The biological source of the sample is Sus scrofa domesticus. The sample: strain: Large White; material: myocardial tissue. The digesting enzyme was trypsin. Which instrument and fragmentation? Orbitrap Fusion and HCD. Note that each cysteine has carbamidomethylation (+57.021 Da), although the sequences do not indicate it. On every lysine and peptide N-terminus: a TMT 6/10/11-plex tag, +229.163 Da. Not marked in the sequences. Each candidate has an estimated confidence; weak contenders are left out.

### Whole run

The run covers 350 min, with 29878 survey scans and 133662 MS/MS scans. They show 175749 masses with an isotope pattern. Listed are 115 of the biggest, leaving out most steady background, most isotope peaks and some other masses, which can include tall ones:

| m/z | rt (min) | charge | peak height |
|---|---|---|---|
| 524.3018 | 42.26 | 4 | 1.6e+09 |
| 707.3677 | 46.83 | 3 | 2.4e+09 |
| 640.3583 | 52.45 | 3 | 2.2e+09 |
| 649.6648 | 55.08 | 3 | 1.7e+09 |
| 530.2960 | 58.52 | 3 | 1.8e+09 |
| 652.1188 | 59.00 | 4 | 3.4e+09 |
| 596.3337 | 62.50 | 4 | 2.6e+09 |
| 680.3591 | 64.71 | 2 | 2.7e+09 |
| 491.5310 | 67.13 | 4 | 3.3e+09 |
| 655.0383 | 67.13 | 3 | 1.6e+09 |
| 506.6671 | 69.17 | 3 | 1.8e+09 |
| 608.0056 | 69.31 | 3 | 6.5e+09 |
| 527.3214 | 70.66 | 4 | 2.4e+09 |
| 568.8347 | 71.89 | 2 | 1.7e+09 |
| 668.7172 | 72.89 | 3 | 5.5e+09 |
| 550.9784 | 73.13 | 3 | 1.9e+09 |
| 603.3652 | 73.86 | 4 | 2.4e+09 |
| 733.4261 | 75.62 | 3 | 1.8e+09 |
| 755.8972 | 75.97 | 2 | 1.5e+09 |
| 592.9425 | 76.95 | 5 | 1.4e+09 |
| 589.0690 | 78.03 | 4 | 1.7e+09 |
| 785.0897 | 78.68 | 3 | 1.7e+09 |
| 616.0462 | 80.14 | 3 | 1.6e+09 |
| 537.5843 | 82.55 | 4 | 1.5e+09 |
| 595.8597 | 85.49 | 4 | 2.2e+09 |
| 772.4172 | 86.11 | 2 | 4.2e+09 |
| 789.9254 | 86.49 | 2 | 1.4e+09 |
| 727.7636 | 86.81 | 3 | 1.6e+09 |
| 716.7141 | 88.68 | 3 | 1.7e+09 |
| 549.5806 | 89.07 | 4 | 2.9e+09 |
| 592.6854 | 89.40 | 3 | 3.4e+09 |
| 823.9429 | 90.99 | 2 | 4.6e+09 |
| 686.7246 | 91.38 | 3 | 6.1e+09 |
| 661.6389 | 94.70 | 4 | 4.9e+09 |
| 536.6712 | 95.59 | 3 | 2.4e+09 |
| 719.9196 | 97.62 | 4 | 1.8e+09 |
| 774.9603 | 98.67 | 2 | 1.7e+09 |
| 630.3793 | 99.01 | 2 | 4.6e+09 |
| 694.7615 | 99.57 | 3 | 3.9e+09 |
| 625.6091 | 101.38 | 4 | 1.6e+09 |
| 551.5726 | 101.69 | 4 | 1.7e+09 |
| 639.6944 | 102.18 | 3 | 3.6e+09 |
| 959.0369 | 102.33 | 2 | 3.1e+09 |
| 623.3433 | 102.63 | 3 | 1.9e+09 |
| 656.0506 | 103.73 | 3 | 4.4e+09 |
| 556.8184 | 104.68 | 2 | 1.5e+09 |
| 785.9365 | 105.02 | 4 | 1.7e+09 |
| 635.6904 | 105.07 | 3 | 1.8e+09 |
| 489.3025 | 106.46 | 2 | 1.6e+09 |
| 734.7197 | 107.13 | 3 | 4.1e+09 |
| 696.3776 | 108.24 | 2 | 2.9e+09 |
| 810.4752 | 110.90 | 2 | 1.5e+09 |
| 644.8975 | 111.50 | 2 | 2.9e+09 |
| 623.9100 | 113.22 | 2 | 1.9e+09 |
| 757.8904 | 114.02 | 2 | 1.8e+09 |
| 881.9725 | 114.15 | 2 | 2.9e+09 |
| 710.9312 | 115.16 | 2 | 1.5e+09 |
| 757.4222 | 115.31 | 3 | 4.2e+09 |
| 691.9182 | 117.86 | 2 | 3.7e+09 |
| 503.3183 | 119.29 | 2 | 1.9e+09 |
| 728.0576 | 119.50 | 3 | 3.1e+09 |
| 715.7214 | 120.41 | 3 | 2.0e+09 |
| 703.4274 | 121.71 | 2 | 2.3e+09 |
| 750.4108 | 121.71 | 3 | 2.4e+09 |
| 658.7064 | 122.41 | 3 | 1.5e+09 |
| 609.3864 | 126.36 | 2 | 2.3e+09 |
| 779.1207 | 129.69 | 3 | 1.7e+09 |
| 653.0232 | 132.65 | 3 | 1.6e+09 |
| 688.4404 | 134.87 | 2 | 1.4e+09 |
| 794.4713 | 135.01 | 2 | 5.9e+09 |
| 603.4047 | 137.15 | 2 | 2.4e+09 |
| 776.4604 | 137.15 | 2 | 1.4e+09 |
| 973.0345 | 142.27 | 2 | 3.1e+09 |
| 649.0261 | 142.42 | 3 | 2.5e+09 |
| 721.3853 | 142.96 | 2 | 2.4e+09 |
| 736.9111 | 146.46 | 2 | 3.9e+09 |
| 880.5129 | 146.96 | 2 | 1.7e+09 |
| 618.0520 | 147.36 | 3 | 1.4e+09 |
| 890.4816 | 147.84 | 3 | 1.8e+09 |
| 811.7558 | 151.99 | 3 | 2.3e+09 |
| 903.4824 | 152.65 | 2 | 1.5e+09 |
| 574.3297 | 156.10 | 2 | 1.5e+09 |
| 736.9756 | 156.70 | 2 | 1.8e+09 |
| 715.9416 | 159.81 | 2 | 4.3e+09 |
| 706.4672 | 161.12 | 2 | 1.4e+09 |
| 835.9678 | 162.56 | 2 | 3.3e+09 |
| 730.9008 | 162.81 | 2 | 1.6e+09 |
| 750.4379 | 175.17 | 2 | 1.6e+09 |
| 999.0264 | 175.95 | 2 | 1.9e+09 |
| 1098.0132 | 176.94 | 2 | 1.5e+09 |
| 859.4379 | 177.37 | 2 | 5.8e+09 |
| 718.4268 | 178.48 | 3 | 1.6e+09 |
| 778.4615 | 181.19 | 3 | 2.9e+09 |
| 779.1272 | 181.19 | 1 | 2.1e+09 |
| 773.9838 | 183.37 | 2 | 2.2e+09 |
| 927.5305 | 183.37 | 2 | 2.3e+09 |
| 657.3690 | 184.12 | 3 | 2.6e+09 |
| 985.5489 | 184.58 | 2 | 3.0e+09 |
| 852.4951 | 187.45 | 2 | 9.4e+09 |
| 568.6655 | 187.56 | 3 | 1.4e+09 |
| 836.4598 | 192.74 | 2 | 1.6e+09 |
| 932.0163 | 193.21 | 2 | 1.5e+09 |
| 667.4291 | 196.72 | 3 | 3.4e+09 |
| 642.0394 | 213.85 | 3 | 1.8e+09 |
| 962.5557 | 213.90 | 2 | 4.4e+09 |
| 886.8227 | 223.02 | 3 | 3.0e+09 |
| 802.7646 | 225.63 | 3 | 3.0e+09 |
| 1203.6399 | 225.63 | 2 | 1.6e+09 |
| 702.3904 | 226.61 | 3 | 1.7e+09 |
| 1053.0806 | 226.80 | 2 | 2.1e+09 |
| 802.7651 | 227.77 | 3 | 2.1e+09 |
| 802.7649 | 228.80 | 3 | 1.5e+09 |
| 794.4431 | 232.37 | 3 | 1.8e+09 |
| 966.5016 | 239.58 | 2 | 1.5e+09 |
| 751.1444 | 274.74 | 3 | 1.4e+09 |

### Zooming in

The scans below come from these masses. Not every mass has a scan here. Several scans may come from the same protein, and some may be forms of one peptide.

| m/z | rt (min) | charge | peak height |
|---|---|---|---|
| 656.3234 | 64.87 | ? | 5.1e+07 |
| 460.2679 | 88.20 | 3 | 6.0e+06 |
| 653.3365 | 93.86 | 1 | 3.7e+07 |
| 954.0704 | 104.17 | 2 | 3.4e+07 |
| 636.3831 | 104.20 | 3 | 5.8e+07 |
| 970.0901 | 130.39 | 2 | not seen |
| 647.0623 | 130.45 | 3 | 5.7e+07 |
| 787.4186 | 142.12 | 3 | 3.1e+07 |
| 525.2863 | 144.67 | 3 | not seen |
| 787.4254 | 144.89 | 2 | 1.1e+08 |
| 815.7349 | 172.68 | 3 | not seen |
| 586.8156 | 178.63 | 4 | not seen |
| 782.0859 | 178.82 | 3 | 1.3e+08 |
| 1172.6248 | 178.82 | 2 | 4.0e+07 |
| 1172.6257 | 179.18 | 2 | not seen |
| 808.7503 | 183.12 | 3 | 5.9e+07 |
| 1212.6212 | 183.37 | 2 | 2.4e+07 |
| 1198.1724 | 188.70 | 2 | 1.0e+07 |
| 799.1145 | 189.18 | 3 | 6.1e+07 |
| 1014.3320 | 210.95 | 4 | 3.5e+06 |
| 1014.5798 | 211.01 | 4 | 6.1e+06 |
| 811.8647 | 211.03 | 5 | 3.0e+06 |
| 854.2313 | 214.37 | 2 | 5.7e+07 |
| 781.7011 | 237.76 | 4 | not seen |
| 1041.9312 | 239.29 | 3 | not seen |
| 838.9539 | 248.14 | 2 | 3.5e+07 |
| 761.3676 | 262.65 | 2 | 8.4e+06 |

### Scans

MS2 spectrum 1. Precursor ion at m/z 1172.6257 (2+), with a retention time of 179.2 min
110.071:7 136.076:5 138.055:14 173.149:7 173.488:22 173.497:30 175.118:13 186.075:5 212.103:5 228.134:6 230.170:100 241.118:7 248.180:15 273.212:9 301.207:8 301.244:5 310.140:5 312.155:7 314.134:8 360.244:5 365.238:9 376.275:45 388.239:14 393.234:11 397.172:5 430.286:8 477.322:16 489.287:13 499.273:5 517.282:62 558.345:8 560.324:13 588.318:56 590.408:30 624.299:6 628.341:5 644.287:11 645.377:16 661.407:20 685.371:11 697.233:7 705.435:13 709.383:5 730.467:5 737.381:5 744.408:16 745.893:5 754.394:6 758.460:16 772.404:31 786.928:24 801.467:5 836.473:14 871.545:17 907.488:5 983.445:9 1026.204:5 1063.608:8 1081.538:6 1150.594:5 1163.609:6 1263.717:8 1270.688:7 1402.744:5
Peptide: ASEAPSPPDSLNIMDITK
Est. probability: 99%
From: Titin (A0A8D1CN76)
Peak annotations: 228.134 [internal LN] | 230.170 [tag ion] | 273.212 [a1] | 301.207 [b1] | 310.140 [internal PPD] | 360.244 [a2] | 376.275 [y1] | 388.239 [b2] | 397.172 [internal SPPD] | 477.322 [y2] | 489.287 [a3] | 499.273 [b3-H2O] | 517.282 [b3] | 560.324 [a4] | 588.318 [b4] | 590.408 [y3] | 624.299 [internal PPDSLN] | 685.371 [b5] | 705.435 [y4] | 744.408 [a6] | 754.394 [b6-H2O] | 772.404 [b6] | 786.928 [y12(2+)] | 836.473 [y5] | 1063.608 [y7] | 1081.538 [b9] | 1263.717 [y9]

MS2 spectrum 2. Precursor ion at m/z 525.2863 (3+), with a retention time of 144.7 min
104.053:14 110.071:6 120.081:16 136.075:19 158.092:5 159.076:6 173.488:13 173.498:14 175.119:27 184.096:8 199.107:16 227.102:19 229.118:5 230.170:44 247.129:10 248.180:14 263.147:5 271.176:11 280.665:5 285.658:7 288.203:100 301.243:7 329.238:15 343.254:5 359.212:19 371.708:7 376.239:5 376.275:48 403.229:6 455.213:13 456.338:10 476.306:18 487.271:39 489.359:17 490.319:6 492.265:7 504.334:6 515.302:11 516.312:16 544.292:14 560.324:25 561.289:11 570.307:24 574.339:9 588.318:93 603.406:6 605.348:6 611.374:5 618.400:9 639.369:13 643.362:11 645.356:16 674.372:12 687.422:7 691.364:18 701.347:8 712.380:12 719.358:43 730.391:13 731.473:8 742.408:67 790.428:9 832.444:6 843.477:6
Peptide: EQTMLPELDLR
Est. probability: 99%
From: Titin (A0A8D1CN76)
Peak annotations: 104.053 [imm M] | 158.092 [y1-NH3] | 175.119 [y1] | 199.107 [internal PE-CO] | 227.102 [internal PE] | 229.118 [internal LD] | 230.170 [tag ion] | 271.176 [y2-NH3] | 288.203 [y2] | 359.212 [b1] | 371.708 [y6(2+)] | 403.229 [y3] | 455.213 [internal PELD] | 487.271 [b2] | 516.312 [y4] | 544.292 [y9(2+)] | 560.324 [a3] | 570.307 [b3-H2O] | 588.318 [b3] | 645.356 [y5] | 691.364 [a4] | 701.347 [b4-H2O] | 719.358 [b4] | 742.408 [y6] | 832.444 [b5]

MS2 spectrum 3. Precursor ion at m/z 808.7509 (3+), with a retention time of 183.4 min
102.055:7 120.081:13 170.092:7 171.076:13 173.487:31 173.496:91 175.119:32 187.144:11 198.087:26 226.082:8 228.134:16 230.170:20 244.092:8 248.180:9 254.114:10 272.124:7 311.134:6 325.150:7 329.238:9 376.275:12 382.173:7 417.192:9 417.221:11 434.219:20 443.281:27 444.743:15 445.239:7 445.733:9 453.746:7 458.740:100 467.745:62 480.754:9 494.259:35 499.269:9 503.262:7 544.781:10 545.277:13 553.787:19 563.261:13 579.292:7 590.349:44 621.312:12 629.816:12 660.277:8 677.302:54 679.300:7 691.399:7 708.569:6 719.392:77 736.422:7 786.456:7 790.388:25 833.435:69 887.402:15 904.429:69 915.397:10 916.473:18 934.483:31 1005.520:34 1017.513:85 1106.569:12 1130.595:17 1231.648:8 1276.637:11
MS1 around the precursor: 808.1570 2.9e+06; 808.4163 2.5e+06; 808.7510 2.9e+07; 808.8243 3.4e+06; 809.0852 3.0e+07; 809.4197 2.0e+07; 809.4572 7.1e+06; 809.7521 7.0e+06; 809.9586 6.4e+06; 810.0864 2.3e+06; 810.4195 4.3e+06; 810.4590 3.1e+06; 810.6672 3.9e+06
Peptide: VNFENTATSTILNINECVR
Est. probability: 99%
From: Titin (A0A8D1CN76)
Peak annotations: 102.055 [imm E] | 120.081 [imm F] | 175.119 [y1] | 226.082 [internal EN-H2O] | 228.134 [internal LN] | 230.170 [tag ion] | 244.092 [internal EN] | 329.238 [b1] | 417.192 [y3-NH3] | 434.219 [y3] | 443.281 [b2] | 563.261 [y4] | 590.349 [b3] | 660.277 [y5-NH3] | 677.302 [y5] | 691.399 [a4] | 719.392 [b4] | 790.388 [y6] | 833.435 [b5] | 887.402 [y7-NH3] | 904.429 [y7] | 916.473 [b6-H2O] | 934.483 [b6] | 1005.520 [b7] | 1017.513 [y8] | 1106.569 [b8] | 1130.595 [y9] | 1231.648 [y10] | 1276.637 [b10-H2O]

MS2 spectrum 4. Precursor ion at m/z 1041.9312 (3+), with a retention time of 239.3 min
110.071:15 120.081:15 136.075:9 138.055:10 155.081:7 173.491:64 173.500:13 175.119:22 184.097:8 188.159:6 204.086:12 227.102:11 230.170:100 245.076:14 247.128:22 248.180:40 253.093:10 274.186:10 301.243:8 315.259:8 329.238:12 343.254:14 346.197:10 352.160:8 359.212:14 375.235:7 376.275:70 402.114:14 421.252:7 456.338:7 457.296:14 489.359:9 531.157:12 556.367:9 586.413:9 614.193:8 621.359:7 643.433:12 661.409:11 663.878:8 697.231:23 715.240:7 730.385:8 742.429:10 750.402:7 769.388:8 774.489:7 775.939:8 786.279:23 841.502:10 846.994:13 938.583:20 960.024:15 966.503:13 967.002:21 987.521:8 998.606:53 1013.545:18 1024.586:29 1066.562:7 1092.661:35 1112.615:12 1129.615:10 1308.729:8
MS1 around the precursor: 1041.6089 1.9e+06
Peptide: NIVGEVGDVITIQVHDIPGPPTGPIK
Est. probability: 98%
From: Titin (A0A8D1CN76)
Peak annotations: 110.071 [imm H] | 230.170 [tag ion] | 352.160 [internal VHD] | 376.275 [y1] | 457.296 [b2] | 489.359 [y2] | 556.367 [b3] | 586.413 [y3] | 643.433 [y4] | 742.429 [b5] | 841.502 [b6] | 938.583 [y7] | 960.024 [b16(2+)] | 1013.545 [b8] | 1092.661 [y9] | 1112.615 [b9] | 1308.729 [b11-H2O]

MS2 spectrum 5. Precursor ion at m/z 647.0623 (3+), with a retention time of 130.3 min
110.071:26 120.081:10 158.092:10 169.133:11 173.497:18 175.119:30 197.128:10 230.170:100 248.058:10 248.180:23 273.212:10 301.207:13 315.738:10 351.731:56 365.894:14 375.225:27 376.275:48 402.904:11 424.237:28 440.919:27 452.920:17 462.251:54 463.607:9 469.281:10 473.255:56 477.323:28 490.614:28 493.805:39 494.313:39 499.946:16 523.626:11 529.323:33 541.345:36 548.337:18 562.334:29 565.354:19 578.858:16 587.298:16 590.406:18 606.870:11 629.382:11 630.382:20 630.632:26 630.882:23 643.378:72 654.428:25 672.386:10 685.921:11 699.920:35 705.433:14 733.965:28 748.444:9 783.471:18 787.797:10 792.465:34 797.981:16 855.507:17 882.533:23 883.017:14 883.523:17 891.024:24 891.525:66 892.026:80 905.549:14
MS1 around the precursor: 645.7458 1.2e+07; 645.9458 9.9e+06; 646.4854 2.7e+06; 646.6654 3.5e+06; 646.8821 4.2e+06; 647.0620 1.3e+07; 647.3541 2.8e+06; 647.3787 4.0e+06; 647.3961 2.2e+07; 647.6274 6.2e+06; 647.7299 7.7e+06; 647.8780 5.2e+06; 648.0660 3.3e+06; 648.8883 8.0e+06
Peptide: AGDNIKVEIPVLGR
Est. probability: 99%
From: Titin (A0A8D1CN76)
Peak annotations: 158.092 [y1-NH3] | 175.119 [y1] | 230.170 [tag ion] | 273.212 [a1] | 301.207 [b1] | 473.255 [b3] | 529.323 [b6(2+)] | 541.345 [y5] | 578.858 [b7(2+)] | 587.298 [b4] | 643.378 [b8(2+)] | 654.428 [y6] | 699.920 [b9(2+)] | 733.965 [y11(2+)] | 748.444 [b10(2+)] | 783.471 [y7] | 797.981 [b11(2+)] | 882.533 [y8]

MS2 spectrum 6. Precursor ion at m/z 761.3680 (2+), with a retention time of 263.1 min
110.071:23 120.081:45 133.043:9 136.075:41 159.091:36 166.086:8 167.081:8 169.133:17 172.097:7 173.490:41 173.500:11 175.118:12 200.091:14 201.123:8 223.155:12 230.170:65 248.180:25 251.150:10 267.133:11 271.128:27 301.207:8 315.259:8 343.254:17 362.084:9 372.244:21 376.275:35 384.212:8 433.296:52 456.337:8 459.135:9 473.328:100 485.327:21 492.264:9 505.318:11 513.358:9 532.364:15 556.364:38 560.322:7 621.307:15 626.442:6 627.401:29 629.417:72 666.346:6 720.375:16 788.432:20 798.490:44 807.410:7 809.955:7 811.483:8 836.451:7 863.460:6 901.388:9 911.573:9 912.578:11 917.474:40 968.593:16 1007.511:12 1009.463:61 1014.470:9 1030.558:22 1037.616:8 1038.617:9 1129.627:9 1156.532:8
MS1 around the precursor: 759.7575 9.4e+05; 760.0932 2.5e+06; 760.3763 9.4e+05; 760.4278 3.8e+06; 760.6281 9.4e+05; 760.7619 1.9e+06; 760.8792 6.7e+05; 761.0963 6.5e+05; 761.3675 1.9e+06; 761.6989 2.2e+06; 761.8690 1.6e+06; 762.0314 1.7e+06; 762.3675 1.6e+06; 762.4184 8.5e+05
Peptide: FDEVSSDFVTF
Est. probability: 90%
From: Titin (A0A8D1CN76)
Peak annotations: 120.081 [imm F] | 166.086 [y1] | 230.170 [tag ion] | 267.133 [y2] | 492.264 [b2] | 621.307 [b3] | 720.375 [b4] | 807.410 [b5] | 1009.463 [b7] | 1156.532 [b8]

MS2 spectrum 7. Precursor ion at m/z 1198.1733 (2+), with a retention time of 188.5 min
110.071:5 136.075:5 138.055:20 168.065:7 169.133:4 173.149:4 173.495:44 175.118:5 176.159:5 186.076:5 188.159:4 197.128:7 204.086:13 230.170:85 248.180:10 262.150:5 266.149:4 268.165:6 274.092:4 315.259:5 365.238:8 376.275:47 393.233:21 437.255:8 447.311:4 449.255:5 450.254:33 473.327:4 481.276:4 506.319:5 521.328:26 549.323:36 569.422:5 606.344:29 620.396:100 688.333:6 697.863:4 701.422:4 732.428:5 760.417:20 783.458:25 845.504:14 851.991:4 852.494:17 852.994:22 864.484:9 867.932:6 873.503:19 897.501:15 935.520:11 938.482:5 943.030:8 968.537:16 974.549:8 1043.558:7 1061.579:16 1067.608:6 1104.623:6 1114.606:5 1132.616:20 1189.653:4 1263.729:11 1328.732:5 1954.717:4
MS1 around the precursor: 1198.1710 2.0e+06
Peptide: YGVGPGITSAPVVANYPFK
Est. probability: 99%
From: Titin (A0A8D1CN76)
Peak annotations: 136.075 [imm Y] | 169.133 [internal PV-CO] | 197.128 [internal PV] | 230.170 [tag ion] | 268.165 [internal PGI] | 365.238 [a1] | 376.275 [y1] | 393.233 [b1] | 450.254 [b2] | 481.276 [internal PVVAN] | 506.319 [y2-NH3] | 521.328 [a3] | 549.323 [b3] | 606.344 [b4] | 620.396 [y3] | 760.417 [b6] | 783.458 [y4] | 845.504 [a7] | 873.503 [b7] | 897.501 [y5] | 968.537 [y6] | 974.549 [b8] | 1061.579 [b9] | 1067.608 [y7] | 1104.623 [a10] | 1114.606 [b10-H2O] | 1132.616 [b10] | 1189.653 [precursor-NH3(2+)] | 1263.729 [y9] | 1328.732 [b12]

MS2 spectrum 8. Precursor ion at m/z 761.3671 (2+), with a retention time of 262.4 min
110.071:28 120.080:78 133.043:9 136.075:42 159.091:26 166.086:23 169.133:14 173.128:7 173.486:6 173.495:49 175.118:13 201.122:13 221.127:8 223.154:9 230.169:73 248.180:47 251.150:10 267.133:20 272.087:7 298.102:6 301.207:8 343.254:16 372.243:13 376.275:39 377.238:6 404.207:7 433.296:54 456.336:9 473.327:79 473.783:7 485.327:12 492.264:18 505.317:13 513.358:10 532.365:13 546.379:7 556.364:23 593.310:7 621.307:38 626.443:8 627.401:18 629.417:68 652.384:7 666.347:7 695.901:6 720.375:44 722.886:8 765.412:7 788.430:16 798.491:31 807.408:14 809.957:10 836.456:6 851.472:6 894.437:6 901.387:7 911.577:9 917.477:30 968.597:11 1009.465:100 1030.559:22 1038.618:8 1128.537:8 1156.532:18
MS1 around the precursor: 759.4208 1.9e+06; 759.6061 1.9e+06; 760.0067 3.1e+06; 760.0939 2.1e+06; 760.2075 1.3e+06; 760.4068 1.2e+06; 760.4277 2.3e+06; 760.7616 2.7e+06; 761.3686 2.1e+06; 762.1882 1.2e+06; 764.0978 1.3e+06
The same precursor as scan 6. Recurring here: scan 6's b2, b3, b4, b5, b7, b8, y1 and y2.
Peptide: FDEVSSDFVTF
Est. probability: 99%
From: Titin (A0A8D1CN76)
Peak annotations: 120.080 [imm F] | 166.086 [y1] | 230.169 [tag ion] | 267.133 [y2] | 377.238 [b1] | 492.264 [b2] | 593.310 [a3] | 621.307 [b3] | 720.375 [b4] | 807.408 [b5] | 894.437 [b6] | 1009.465 [b7] | 1128.537 [a8] | 1156.532 [b8]

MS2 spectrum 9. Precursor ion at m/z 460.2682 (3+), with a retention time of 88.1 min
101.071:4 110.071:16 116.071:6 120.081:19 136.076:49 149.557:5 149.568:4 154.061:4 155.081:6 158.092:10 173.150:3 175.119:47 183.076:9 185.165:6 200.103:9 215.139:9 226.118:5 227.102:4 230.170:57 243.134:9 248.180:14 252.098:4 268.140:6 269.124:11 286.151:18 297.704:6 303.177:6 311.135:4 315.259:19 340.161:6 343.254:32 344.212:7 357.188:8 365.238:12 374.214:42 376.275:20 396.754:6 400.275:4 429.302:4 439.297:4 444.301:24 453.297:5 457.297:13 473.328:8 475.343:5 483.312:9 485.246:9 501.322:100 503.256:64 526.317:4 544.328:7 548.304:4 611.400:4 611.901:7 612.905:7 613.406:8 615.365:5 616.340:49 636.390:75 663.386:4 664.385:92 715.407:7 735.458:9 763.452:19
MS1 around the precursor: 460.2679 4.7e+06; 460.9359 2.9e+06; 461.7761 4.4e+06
Peptide: ITGYVIEAQR
Est. probability: 99%
From: Titin (A0A8D1CN76)
Peak annotations: 101.071 [imm Q] | 136.076 [imm Y] | 158.092 [y1-NH3] | 175.119 [y1] | 200.103 [internal AQ] | 215.139 [internal IE-CO] | 230.170 [tag ion] | 243.134 [internal IE] | 286.151 [y2-NH3] | 303.177 [y2] | 315.259 [a1] | 343.254 [b1] | 357.188 [y3-NH3] | 374.214 [y3] | 444.301 [b2] | 473.328 [a3] | 483.312 [b3-H2O] | 485.246 [y4-H2O] | 501.322 [b3] | 503.256 [y4] | 616.340 [y5] | 636.390 [a4] | 664.385 [b4] | 715.407 [y6] | 735.458 [a5] | 763.452 [b5]

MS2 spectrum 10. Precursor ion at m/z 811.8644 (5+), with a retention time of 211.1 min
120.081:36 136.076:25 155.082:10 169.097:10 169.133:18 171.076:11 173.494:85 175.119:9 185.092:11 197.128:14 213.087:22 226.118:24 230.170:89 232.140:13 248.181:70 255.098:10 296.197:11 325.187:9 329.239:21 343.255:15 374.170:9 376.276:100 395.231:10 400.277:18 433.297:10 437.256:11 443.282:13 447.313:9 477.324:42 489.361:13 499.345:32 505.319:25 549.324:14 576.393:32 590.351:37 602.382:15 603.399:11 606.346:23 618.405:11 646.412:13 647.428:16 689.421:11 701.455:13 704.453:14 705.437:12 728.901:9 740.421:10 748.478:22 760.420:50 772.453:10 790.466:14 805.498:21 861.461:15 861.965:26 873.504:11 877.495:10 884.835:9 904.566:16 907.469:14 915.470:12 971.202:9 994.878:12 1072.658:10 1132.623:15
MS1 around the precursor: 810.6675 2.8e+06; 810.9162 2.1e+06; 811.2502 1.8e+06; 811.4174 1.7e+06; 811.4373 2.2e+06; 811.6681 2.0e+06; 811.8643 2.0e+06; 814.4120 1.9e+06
Peptide: YGVGPGITSAPVVANYPFKVPGPPGTPQVTAVTK via the M+1 peak
Est. probability: 85%
From: Titin (A0A8D1CN76)
Peak annotations: 120.081 [imm F] | 136.076 [imm Y] | 230.170 [tag ion] | 296.197 [internal PVV] | 325.187 [internal PQV] | 376.276 [y1] | 477.324 [y2] | 549.324 [b3] | 576.393 [y3] | 606.346 [b4] | 647.428 [y4] | 701.455 [internal PFKV] | 748.478 [y5] | 760.420 [b6] | 873.504 [b7] | 1072.658 [y8] | 1132.623 [b10]

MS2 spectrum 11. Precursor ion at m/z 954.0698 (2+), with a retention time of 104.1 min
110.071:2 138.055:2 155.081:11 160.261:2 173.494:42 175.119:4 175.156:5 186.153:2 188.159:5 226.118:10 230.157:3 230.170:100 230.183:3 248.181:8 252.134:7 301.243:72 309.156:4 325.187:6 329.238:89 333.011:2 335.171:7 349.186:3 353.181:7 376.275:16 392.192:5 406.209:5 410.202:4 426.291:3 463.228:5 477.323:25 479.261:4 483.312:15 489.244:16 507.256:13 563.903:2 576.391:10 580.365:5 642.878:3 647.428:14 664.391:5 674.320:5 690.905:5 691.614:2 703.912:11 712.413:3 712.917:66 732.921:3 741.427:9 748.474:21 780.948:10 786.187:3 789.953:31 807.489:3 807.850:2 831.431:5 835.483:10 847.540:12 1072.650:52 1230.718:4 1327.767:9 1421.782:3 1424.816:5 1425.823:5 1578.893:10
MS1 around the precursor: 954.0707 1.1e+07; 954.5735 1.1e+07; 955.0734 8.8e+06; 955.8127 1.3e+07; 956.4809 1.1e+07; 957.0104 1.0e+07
Peptide: VPGPPGTPQVTAVTK
Est. probability: 99%
From: Titin (A0A8D1CN76)
Peak annotations: 155.081 [internal PG] | 226.118 [internal PQ] | 230.170 [tag ion] | 252.134 [internal PGP] | 301.243 [a1] | 309.156 [internal GPPG] | 325.187 [internal PQV] | 329.238 [b1] | 349.186 [internal PGPP] | 353.181 [internal PPGT] | 376.275 [y1] | 406.209 [internal PGPPG] | 426.291 [b2] | 477.323 [y2] | 483.312 [b3] | 507.256 [internal PGPPGT] | 576.391 [y3] | 580.365 [b4] | 647.428 [y4] | 664.391 [y11(2+)] | 703.912 [y12-H2O(2+)] | 712.917 [y12(2+)] | 732.921 [y13-NH3(2+)] | 741.427 [y13(2+)] | 748.474 [y5] | 780.948 [y14-H2O(2+)] | 789.953 [y14(2+)] | 807.489 [a7] | 835.483 [b7] | 847.540 [y6] | 1072.650 [y8] | 1230.718 [y10] | 1327.767 [y11] | 1424.816 [y12] | 1425.823 [y12 M+1] | 1578.893 [y14]

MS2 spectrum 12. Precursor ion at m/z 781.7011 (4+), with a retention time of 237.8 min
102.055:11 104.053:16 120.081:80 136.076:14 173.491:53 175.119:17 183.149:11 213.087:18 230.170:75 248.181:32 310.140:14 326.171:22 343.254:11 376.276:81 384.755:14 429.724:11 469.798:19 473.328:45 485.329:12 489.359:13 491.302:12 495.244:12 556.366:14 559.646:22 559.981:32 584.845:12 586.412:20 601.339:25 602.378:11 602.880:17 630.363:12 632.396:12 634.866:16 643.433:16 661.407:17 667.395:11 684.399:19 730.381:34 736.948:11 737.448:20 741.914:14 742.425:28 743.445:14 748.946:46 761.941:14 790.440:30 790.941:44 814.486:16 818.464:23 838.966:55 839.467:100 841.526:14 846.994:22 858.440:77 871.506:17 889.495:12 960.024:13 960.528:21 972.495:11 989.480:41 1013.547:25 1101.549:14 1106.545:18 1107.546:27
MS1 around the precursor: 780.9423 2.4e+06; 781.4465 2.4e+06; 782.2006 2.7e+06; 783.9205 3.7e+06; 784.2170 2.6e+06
The same neutral mass as scan 4, at another charge, but 2 min earlier. The peaks in common include that scan's b3, b5, b8, b16(2+), y1, y2, y3 and y4.
Peptide: NIVGEVGDVITIQVHDIPGPPTGPIK
Est. probability: 90%
From: Titin (A0A8D1CN76)
Peak annotations: 102.055 [imm E] | 230.170 [tag ion] | 376.276 [y1] | 469.798 [y7(2+)] | 489.359 [y2] | 556.366 [b3] | 586.412 [y3] | 643.433 [y4] | 742.425 [b5] | 841.526 [y6] | 960.024 [b16(2+)] | 960.528 [b16(2+) M+1] | 1013.547 [b8]

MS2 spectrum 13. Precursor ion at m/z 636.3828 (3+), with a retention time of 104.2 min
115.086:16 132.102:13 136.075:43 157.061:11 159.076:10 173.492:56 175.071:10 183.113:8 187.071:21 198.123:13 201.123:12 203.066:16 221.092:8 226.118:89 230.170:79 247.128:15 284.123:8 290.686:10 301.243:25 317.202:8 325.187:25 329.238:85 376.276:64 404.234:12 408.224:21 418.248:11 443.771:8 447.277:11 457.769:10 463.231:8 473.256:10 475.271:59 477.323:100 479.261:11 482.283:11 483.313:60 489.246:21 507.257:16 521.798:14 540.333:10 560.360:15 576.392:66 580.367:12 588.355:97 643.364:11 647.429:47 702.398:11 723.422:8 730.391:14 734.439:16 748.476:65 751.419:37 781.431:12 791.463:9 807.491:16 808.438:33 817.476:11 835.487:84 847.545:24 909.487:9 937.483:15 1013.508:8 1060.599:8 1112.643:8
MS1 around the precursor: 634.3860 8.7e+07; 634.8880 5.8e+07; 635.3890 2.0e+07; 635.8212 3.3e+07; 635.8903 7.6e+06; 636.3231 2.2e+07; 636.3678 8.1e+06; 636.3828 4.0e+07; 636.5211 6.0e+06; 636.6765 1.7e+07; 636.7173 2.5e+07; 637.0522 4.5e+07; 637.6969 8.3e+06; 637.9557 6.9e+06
Same neutral mass as scan 11, in a different charge state and at about the same time. The peaks in common include scan 11's b4, b7, y1, y2, y3, y4, y5 and y6.
Peptide: VPGPPGTPQVTAVTK
Est. probability: 99%
From: Titin (A0A8D1CN76)
Peak annotations: 159.076 [internal GT] | 183.113 [internal VT-H2O] | 198.123 [internal PQ-CO] | 201.123 [internal VT] | 226.118 [internal PQ] | 230.170 [tag ion] | 301.243 [a1] | 325.187 [internal PQV] | 329.238 [b1] | 376.276 [y1] | 477.323 [y2] | 483.313 [b3] | 507.257 [internal PGPPGT] | 576.392 [y3] | 580.367 [b4] | 647.429 [y4] | 734.439 [b6] | 748.476 [y5] | 807.491 [a7] | 817.476 [b7-H2O] | 835.487 [b7] | 847.545 [y6] | 1060.599 [b9]
Another precursor seems to contribute: QDLGSPEGIALDHLGR, 3+, precursor 636.34. Ions: 473.256 [b2] | 482.283 [y4] | 643.364 [b4] | 730.391 [b5] | 781.431 [y7] | 1013.508 [b8]

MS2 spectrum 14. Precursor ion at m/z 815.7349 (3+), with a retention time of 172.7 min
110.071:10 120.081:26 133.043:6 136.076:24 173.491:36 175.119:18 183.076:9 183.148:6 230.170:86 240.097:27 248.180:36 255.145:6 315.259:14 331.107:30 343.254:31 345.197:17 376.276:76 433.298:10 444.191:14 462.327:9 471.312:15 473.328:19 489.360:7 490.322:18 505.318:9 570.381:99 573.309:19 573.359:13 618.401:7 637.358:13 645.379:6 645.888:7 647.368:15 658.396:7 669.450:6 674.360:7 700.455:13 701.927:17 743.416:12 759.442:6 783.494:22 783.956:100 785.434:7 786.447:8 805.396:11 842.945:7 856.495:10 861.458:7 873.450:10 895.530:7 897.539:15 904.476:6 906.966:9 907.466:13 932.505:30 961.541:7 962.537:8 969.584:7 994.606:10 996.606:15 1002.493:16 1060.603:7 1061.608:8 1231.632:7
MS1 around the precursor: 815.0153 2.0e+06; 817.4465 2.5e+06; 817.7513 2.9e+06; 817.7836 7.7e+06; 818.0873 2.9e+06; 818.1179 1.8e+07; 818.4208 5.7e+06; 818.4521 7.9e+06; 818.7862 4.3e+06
Peptide: NLTEGEEYTFQVMAVNSAGR
Est. probability: 90%
From: Titin (A0A8D1CN76)
Peak annotations: 120.081 [imm F] | 136.076 [imm Y] | 175.119 [y1] | 230.170 [tag ion] | 674.360 [y7] | 805.396 [y8] | 873.450 [b6] | 1002.493 [b7]

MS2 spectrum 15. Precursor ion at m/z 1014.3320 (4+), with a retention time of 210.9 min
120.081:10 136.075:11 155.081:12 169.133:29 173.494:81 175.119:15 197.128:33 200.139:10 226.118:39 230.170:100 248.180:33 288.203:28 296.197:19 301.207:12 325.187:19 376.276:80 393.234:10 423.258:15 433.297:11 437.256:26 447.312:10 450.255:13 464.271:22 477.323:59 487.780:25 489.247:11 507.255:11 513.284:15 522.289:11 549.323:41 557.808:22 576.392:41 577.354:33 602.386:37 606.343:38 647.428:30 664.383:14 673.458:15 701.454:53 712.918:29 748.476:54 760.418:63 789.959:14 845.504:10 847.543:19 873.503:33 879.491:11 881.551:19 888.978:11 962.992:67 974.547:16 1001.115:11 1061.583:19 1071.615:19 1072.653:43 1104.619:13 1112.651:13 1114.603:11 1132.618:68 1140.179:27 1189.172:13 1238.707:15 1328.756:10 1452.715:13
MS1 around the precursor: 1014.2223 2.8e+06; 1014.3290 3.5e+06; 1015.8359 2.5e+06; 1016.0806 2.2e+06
Compared with scan 7, this peptide measures about 1658.97 Da heavier. Shared peaks include scan 7's b3, b4, b6, b7, b8, b9, b10 and y1.
Peptide: YGVGPGITSAPVVANYPFKVPGPPGTPQVTAVTK
Est. probability: 99%
From: Titin (A0A8D1CN76)
Peak annotations: 120.081 [imm F] | 136.075 [imm Y] | 155.081 [internal GP] | 169.133 [internal PV-CO] | 197.128 [internal PV] | 226.118 [internal PQ] | 230.170 [tag ion] | 296.197 [internal PVV] | 325.187 [internal PQV] | 376.276 [y1] | 393.234 [b1] | 450.255 [b2] | 477.323 [y2] | 507.255 [internal PGPPGT] | 549.323 [b3] | 576.392 [y3] | 602.386 [internal PFK] | 606.343 [b4] | 647.428 [y4] | 701.454 [internal PFKV] | 712.918 [y12(2+)] | 748.476 [y5] | 760.418 [b6] | 789.959 [y14(2+)] | 845.504 [a7] | 847.543 [y6] | 873.503 [b7] | 974.547 [b8] | 1061.583 [b9] | 1072.653 [y8] | 1104.619 [a10] | 1114.603 [b10-H2O] | 1132.618 [b10] | 1140.179 [y18(2+)] | 1189.172 [b19(2+)] | 1238.707 [b20(2+)]

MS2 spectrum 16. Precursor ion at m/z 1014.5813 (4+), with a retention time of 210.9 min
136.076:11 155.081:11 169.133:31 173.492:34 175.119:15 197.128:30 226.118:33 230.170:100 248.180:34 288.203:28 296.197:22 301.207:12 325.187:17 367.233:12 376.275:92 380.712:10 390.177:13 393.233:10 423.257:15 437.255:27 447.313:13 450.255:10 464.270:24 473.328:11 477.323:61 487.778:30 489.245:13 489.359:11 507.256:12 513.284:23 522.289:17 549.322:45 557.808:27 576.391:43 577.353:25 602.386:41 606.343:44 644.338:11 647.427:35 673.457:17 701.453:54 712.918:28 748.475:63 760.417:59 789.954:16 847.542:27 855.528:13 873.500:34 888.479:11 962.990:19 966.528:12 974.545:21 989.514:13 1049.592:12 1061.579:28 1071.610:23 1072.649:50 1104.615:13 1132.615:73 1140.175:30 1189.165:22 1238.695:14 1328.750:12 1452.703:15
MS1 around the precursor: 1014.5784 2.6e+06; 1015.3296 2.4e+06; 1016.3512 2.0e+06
Peptide: YGVGPGITSAPVVANYPFKVPGPPGTPQVTAVTK via the M+1 peak
Est. probability: 99%
From: Titin (A0A8D1CN76)
Peak annotations: 136.076 [imm Y] | 155.081 [internal GP] | 169.133 [internal PV-CO] | 197.128 [internal PV] | 226.118 [internal PQ] | 230.170 [tag ion] | 296.197 [internal PVV] | 325.187 [internal PQV] | 367.233 [internal APVV] | 376.275 [y1] | 393.233 [b1] | 450.255 [b2] | 477.323 [y2] | 507.256 [internal PGPPGT] | 549.322 [b3] | 576.391 [y3] | 602.386 [internal PFK] | 606.343 [b4] | 644.338 [internal PVVANY] | 647.427 [y4] | 701.453 [internal PFKV] | 712.918 [y12(2+)] | 748.475 [y5] | 760.417 [b6] | 789.954 [y14(2+)] | 847.542 [y6] | 855.528 [internal PFKVPG] | 873.500 [b7] | 974.545 [b8] | 1061.579 [b9] | 1072.649 [y8] | 1104.615 [a10] | 1132.615 [b10] | 1140.175 [y18(2+)] | 1189.165 [b19(2+)] | 1238.695 [b20(2+)]

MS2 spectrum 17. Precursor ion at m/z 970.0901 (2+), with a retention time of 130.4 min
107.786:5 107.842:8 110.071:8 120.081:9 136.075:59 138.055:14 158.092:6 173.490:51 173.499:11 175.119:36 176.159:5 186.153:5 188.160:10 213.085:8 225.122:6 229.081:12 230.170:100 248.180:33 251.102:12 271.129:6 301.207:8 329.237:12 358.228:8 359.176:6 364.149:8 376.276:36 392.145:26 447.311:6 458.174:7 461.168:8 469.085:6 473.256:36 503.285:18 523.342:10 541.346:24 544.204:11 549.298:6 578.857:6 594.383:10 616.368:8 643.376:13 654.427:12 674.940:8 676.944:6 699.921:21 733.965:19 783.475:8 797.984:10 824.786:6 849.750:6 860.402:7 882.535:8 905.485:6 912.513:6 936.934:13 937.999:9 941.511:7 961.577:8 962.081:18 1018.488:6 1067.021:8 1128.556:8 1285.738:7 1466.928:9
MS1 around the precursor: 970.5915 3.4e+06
The same neutral mass as scan 5, at another charge and at about the same time. Recurring here: that scan's b9(2+), b11(2+), y1, y5, y6, y7, y8 and y11(2+).
Peptide: AGDNIKVEIPVLGR
Est. probability: 99%
From: Titin (A0A8D1CN76)
Peak annotations: 158.092 [y1-NH3] | 175.119 [y1] | 230.170 [tag ion] | 301.207 [b1] | 358.228 [b2] | 473.256 [b3] | 541.346 [y5] | 578.857 [b7(2+)] | 643.376 [b8(2+)] | 654.427 [y6] | 676.944 [y10(2+)] | 699.921 [b9(2+)] | 733.965 [y11(2+)] | 783.475 [y7] | 797.984 [b11(2+)] | 882.535 [y8] | 961.577 [precursor-NH3(2+)] | 962.081 [precursor-NH3(2+) M+1] | 1285.738 [b8] | 1466.928 [y11]

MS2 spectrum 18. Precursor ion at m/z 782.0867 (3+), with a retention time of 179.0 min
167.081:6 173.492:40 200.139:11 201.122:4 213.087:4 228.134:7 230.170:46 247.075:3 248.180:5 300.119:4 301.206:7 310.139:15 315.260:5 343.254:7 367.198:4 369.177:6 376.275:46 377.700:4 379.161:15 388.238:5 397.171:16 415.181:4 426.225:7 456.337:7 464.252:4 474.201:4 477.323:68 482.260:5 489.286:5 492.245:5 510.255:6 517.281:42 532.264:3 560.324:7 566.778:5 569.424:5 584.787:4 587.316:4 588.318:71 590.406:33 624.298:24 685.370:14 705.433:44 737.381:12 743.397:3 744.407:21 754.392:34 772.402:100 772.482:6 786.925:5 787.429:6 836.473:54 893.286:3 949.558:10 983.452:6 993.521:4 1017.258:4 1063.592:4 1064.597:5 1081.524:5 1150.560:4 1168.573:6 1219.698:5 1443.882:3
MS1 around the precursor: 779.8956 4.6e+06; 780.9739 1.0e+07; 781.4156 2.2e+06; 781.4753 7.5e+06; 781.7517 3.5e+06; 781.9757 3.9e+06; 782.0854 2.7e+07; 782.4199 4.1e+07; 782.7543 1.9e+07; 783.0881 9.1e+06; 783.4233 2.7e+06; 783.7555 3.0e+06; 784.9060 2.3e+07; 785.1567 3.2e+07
The same neutral mass as scan 1, at another charge and at about the same time. The peaks in common include that scan's b6, y1, y2, y3, y4, y5, y7 and y12(2+).
Peptide: ASEAPSPPDSLNIMDITK
Est. probability: 99%
From: Titin (A0A8D1CN76)
Peak annotations: 200.139 [internal LN-CO] | 201.122 [internal SL] | 213.087 [internal PD] | 228.134 [internal LN] | 230.170 [tag ion] | 247.075 [internal MD] | 300.119 [internal PDS] | 301.206 [b1] | 310.139 [internal PPD] | 376.275 [y1] | 388.238 [b2] | 397.171 [internal SPPD] | 474.201 [internal NIMD] | 477.323 [y2] | 489.286 [a3] | 510.255 [internal PPDSL] | 517.281 [b3] | 560.324 [a4] | 588.318 [b4] | 590.406 [y3] | 624.298 [internal PPDSLN] | 685.370 [b5] | 705.433 [y4] | 744.407 [a6] | 754.392 [b6-H2O] | 772.402 [b6] | 786.925 [y12(2+)] | 787.429 [y12(2+) M+1] | 836.473 [y5] | 949.558 [y6] | 1063.592 [y7] | 1064.597 [y7 M+1] | 1150.560 [b10-H2O] | 1168.573 [b10]

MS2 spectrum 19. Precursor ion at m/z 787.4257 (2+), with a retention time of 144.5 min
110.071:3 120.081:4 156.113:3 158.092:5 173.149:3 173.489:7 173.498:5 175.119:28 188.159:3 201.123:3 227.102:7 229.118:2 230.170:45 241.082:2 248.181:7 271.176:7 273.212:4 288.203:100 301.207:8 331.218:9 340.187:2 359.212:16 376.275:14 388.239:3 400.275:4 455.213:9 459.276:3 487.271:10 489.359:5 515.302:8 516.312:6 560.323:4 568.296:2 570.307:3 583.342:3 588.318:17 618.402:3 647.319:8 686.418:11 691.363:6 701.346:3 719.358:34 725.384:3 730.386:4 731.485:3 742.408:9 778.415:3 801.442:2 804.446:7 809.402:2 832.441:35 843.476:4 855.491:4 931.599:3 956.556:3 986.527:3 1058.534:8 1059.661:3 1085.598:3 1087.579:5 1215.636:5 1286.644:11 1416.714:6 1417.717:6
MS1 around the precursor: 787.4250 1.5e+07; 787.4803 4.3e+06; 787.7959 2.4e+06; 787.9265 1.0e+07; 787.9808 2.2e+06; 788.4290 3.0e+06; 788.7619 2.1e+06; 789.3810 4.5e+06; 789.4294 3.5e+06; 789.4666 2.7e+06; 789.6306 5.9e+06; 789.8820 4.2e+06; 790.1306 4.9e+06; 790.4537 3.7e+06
Same neutral mass as scan 2, in a different charge state and at about the same time. Shared peaks include scan 2's b2, b3, b4, b5, y1, y2, y4 and y6.
Peptide: EQTMLPELDLR
Est. probability: 99%
From: Titin (A0A8D1CN76)
Peak annotations: 158.092 [y1-NH3] | 175.119 [y1] | 201.123 [internal LD-CO] | 227.102 [internal PE] | 229.118 [internal LD] | 230.170 [tag ion] | 271.176 [y2-NH3] | 288.203 [y2] | 331.218 [a1] | 340.187 [internal LPE] | 359.212 [b1] | 455.213 [internal PELD] | 459.276 [a2] | 487.271 [b2] | 516.312 [y4] | 560.323 [a3] | 568.296 [internal PELDL] | 570.307 [b3-H2O] | 588.318 [b3] | 691.363 [a4] | 701.346 [b4-H2O] | 719.358 [b4] | 725.384 [y6-NH3] | 742.408 [y6] | 778.415 [precursor-H2O(2+)] | 804.446 [a5] | 832.441 [b5] | 855.491 [y7] | 986.527 [y8] | 1058.534 [b7] | 1087.579 [y9] | 1215.636 [y10] | 1286.644 [b9]

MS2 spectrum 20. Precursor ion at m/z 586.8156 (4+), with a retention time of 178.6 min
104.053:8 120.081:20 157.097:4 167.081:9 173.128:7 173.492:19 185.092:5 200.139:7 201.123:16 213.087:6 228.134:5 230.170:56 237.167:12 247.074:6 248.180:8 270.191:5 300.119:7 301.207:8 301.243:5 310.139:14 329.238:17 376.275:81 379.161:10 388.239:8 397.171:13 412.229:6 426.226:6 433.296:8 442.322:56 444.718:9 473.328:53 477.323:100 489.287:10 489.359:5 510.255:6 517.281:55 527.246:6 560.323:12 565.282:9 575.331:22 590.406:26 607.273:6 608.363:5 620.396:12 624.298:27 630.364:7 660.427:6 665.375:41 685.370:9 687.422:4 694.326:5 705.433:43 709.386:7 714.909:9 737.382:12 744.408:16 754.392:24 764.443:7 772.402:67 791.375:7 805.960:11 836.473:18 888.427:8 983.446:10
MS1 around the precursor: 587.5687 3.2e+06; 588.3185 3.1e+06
Same neutral mass as scan 1, in a different charge state. The peaks in common include that scan's b3, b5, b6, y1, y2, y3, y4 and y5.
Peptide: ASEAPSPPDSLNIMDITK
Est. probability: 99%
From: Titin (A0A8D1CN76)
Peak annotations: 104.053 [imm M] | 157.097 [internal PS-CO] | 167.081 [internal PS-H2O] | 173.128 [internal SL-CO] | 185.092 [internal PS] | 200.139 [internal LN-CO] | 201.123 [internal SL] | 213.087 [internal PD] | 228.134 [internal LN] | 230.170 [tag ion] | 247.074 [internal MD] | 300.119 [internal PDS] | 301.207 [b1] | 310.139 [internal PPD] | 376.275 [y1] | 388.239 [b2] | 397.171 [internal SPPD] | 477.323 [y2] | 489.287 [a3] | 510.255 [internal PPDSL] | 517.281 [b3] | 527.246 [internal PDSLN] | 590.406 [y3] | 624.298 [internal PPDSLN] | 685.370 [b5] | 687.422 [y4-H2O] | 705.433 [y4] | 744.408 [a6] | 754.392 [b6-H2O] | 772.402 [b6] | 836.473 [y5]

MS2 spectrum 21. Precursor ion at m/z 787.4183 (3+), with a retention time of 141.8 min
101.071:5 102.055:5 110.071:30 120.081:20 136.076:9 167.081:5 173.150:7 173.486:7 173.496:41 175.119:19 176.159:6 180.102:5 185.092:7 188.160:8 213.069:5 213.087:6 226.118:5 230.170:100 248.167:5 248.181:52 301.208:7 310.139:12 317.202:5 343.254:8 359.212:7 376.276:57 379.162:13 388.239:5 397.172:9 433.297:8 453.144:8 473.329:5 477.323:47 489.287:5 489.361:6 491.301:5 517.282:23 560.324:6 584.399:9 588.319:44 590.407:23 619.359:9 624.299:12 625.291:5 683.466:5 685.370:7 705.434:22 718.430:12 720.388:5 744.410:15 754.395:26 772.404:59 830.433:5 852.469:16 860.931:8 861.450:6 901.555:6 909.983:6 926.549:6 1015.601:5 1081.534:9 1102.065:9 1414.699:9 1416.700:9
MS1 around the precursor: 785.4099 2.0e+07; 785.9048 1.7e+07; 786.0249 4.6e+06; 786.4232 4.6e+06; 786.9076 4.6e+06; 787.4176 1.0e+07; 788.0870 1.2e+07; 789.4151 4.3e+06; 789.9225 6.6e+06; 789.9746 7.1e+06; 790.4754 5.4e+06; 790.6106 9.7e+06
Compared with scan 18, this peptide measures about 15.99 Da heavier. Recurring here: scan 18's b3, b4, b5, b6, y1, y2, y3 and y4. Shifted by that mass: scan 18's y5 to 852.469.
Peptide: ASEAPSPPDSLNIM[+15.9949]DITK
Est. probability: 99%
From: Titin (A0A8D1CN76)
Peak annotations: 102.055 [imm E] | 230.170 [tag ion] | 301.208 [b1] | 310.139 [internal PPD] | 376.276 [y1] | 388.239 [b2] | 397.172 [internal SPPD] | 477.323 [y2] | 489.287 [a3] | 517.282 [b3] | 560.324 [a4] | 588.319 [b4] | 590.407 [y3] | 624.299 [internal PPDSLN] | 685.370 [b5] | 705.434 [y4] | 744.410 [a6] | 754.395 [b6-H2O] | 772.404 [b6] | 852.469 [y5] | 901.555 [y6-CH4SO] | 1015.601 [y7-CH4SO] | 1081.534 [b9]

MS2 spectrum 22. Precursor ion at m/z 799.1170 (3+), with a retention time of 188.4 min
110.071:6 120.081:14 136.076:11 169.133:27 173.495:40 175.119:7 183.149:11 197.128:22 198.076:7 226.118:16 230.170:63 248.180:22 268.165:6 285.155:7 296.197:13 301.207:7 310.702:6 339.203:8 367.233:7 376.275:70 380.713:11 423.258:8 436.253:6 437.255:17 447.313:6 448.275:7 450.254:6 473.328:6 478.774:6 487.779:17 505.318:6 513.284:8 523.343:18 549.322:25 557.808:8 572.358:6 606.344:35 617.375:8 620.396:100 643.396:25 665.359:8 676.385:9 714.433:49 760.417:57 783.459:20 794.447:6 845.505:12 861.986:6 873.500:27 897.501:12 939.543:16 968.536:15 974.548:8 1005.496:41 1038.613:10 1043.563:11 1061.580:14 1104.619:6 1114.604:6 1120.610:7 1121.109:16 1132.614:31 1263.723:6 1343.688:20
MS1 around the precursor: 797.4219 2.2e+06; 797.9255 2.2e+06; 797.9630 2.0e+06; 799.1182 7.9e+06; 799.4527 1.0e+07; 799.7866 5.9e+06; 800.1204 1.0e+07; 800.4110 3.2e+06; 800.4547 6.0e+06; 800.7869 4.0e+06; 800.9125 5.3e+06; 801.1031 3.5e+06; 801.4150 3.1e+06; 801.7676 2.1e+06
Same neutral mass as scan 7, in a different charge state and at about the same time. The peaks in common include that scan's b9, b10, y1, y3, y4, y5, y6 and y9.
Peptide: YGVGPGITSAPVVANYPFK
Est. probability: 99%
From: Titin (A0A8D1CN76)
Peak annotations: 120.081 [imm F] | 136.076 [imm Y] | 169.133 [internal PV-CO] | 197.128 [internal PV] | 230.170 [tag ion] | 268.165 [internal PGI] | 285.155 [internal VAN] | 296.197 [internal PVV] | 310.702 [y3(2+)] | 367.233 [internal APVV] | 376.275 [y1] | 450.254 [b2] | 523.343 [y2] | 549.322 [b3] | 606.344 [b4] | 620.396 [y3] | 760.417 [b6] | 783.459 [y4] | 845.505 [a7] | 873.500 [b7] | 897.501 [y5] | 968.536 [y6] | 974.548 [b8] | 1043.563 [b9-H2O] | 1061.580 [b9] | 1104.619 [a10] | 1114.604 [b10-H2O] | 1132.614 [b10] | 1263.723 [y9]

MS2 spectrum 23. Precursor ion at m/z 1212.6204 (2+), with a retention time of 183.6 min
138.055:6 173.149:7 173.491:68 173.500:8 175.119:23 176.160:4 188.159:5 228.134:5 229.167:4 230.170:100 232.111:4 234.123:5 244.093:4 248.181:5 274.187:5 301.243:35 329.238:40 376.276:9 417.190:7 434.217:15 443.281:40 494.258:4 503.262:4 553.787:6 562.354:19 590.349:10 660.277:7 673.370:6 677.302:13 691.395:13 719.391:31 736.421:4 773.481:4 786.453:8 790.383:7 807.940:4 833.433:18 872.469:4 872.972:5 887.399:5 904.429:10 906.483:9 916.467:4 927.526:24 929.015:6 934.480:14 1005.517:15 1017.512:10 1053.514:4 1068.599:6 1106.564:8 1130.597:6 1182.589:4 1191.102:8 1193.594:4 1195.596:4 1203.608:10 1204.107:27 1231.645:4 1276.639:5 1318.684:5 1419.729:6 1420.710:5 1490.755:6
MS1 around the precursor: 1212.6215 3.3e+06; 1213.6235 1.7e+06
The same neutral mass as scan 3, at another charge and at about the same time. The peaks in common include that scan's y1, y3, y5, y6, y7, y8, y9 and y10.
Peptide: VNFENTATSTILNINECVR
Est. probability: 99%
From: Titin (A0A8D1CN76)
Peak annotations: 175.119 [y1] | 228.134 [internal LN] | 230.170 [tag ion] | 244.093 [internal EN] | 274.187 [y2] | 301.243 [a1] | 329.238 [b1] | 417.190 [y3-NH3] | 434.217 [y3] | 443.281 [b2] | 562.354 [a3] | 590.349 [b3] | 660.277 [y5-NH3] | 677.302 [y5] | 691.395 [a4] | 719.391 [b4] | 790.383 [y6] | 833.433 [b5] | 887.399 [y7-NH3] | 904.429 [y7] | 906.483 [a6] | 916.467 [b6-H2O] | 934.480 [b6] | 1005.517 [b7] | 1017.512 [y8] | 1106.564 [b8] | 1130.597 [y9] | 1193.594 [b9] | 1203.608 [precursor-H2O(2+)] | 1204.107 [precursor-NH3(2+)] | 1231.645 [y10] | 1276.639 [b10-H2O] | 1318.684 [y11] | 1419.729 [y12] | 1490.755 [y13]

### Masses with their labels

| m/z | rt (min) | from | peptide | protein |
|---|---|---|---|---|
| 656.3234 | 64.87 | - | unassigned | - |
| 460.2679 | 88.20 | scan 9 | ITGYVIEAQR | Titin (A0A8D1CN76) |
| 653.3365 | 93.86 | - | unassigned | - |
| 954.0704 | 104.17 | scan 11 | VPGPPGTPQVTAVTK | Titin (A0A8D1CN76) |
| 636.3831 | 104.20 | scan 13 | VPGPPGTPQVTAVTK | Titin (A0A8D1CN76) |
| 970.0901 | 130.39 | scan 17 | AGDNIKVEIPVLGR | Titin (A0A8D1CN76) |
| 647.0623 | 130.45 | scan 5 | AGDNIKVEIPVLGR | Titin (A0A8D1CN76) |
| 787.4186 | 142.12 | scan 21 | ASEAPSPPDSLNIM[+15.9949]DITK | Titin (A0A8D1CN76) |
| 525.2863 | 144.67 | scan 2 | EQTMLPELDLR | Titin (A0A8D1CN76) |
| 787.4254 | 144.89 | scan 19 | EQTMLPELDLR | Titin (A0A8D1CN76) |
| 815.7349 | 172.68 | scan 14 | NLTEGEEYTFQVMAVNSAGR | Titin (A0A8D1CN76) |
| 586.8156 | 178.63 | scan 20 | ASEAPSPPDSLNIMDITK | Titin (A0A8D1CN76) |
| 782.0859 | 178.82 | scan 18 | ASEAPSPPDSLNIMDITK | Titin (A0A8D1CN76) |
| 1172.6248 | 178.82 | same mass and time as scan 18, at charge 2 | ASEAPSPPDSLNIMDITK | Titin (A0A8D1CN76) |
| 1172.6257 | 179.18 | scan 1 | ASEAPSPPDSLNIMDITK | Titin (A0A8D1CN76) |
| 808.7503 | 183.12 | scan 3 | VNFENTATSTILNINECVR | Titin (A0A8D1CN76) |
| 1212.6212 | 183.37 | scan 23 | VNFENTATSTILNINECVR | Titin (A0A8D1CN76) |
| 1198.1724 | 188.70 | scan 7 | YGVGPGITSAPVVANYPFK | Titin (A0A8D1CN76) |
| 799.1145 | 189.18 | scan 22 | YGVGPGITSAPVVANYPFK | Titin (A0A8D1CN76) |
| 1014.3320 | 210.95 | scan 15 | YGVGPGITSAPVVANYPFKVPGPPGTPQVTAVTK | Titin (A0A8D1CN76) |
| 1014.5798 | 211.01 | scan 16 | YGVGPGITSAPVVANYPFKVPGPPGTPQVTAVTK via the M+1 peak | Titin (A0A8D1CN76) |
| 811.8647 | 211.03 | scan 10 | YGVGPGITSAPVVANYPFKVPGPPGTPQVTAVTK via the M+1 peak | Titin (A0A8D1CN76) |
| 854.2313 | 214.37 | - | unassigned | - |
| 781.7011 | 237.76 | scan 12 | NIVGEVGDVITIQVHDIPGPPTGPIK | Titin (A0A8D1CN76) |
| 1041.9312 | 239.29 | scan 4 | NIVGEVGDVITIQVHDIPGPPTGPIK | Titin (A0A8D1CN76) |
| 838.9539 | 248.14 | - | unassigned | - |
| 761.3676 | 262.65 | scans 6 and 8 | FDEVSSDFVTF | Titin (A0A8D1CN76) |

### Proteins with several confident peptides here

- Scans 1, 2, 3, 4, 5, 6, 7, 8, 9, 10, 11, 12, 13, 14, 15, 16, 17, 18, 19, 20, 21, 22 and 23: 11 peptides of Titin (A0A8D1CN76). These scans cover residues 14558-14575, 14593-14602, 14623-14642, 14655-14665, 14676-14689, 14709-14727, 14739-14775 and 14836-14869 of its 27023 residues.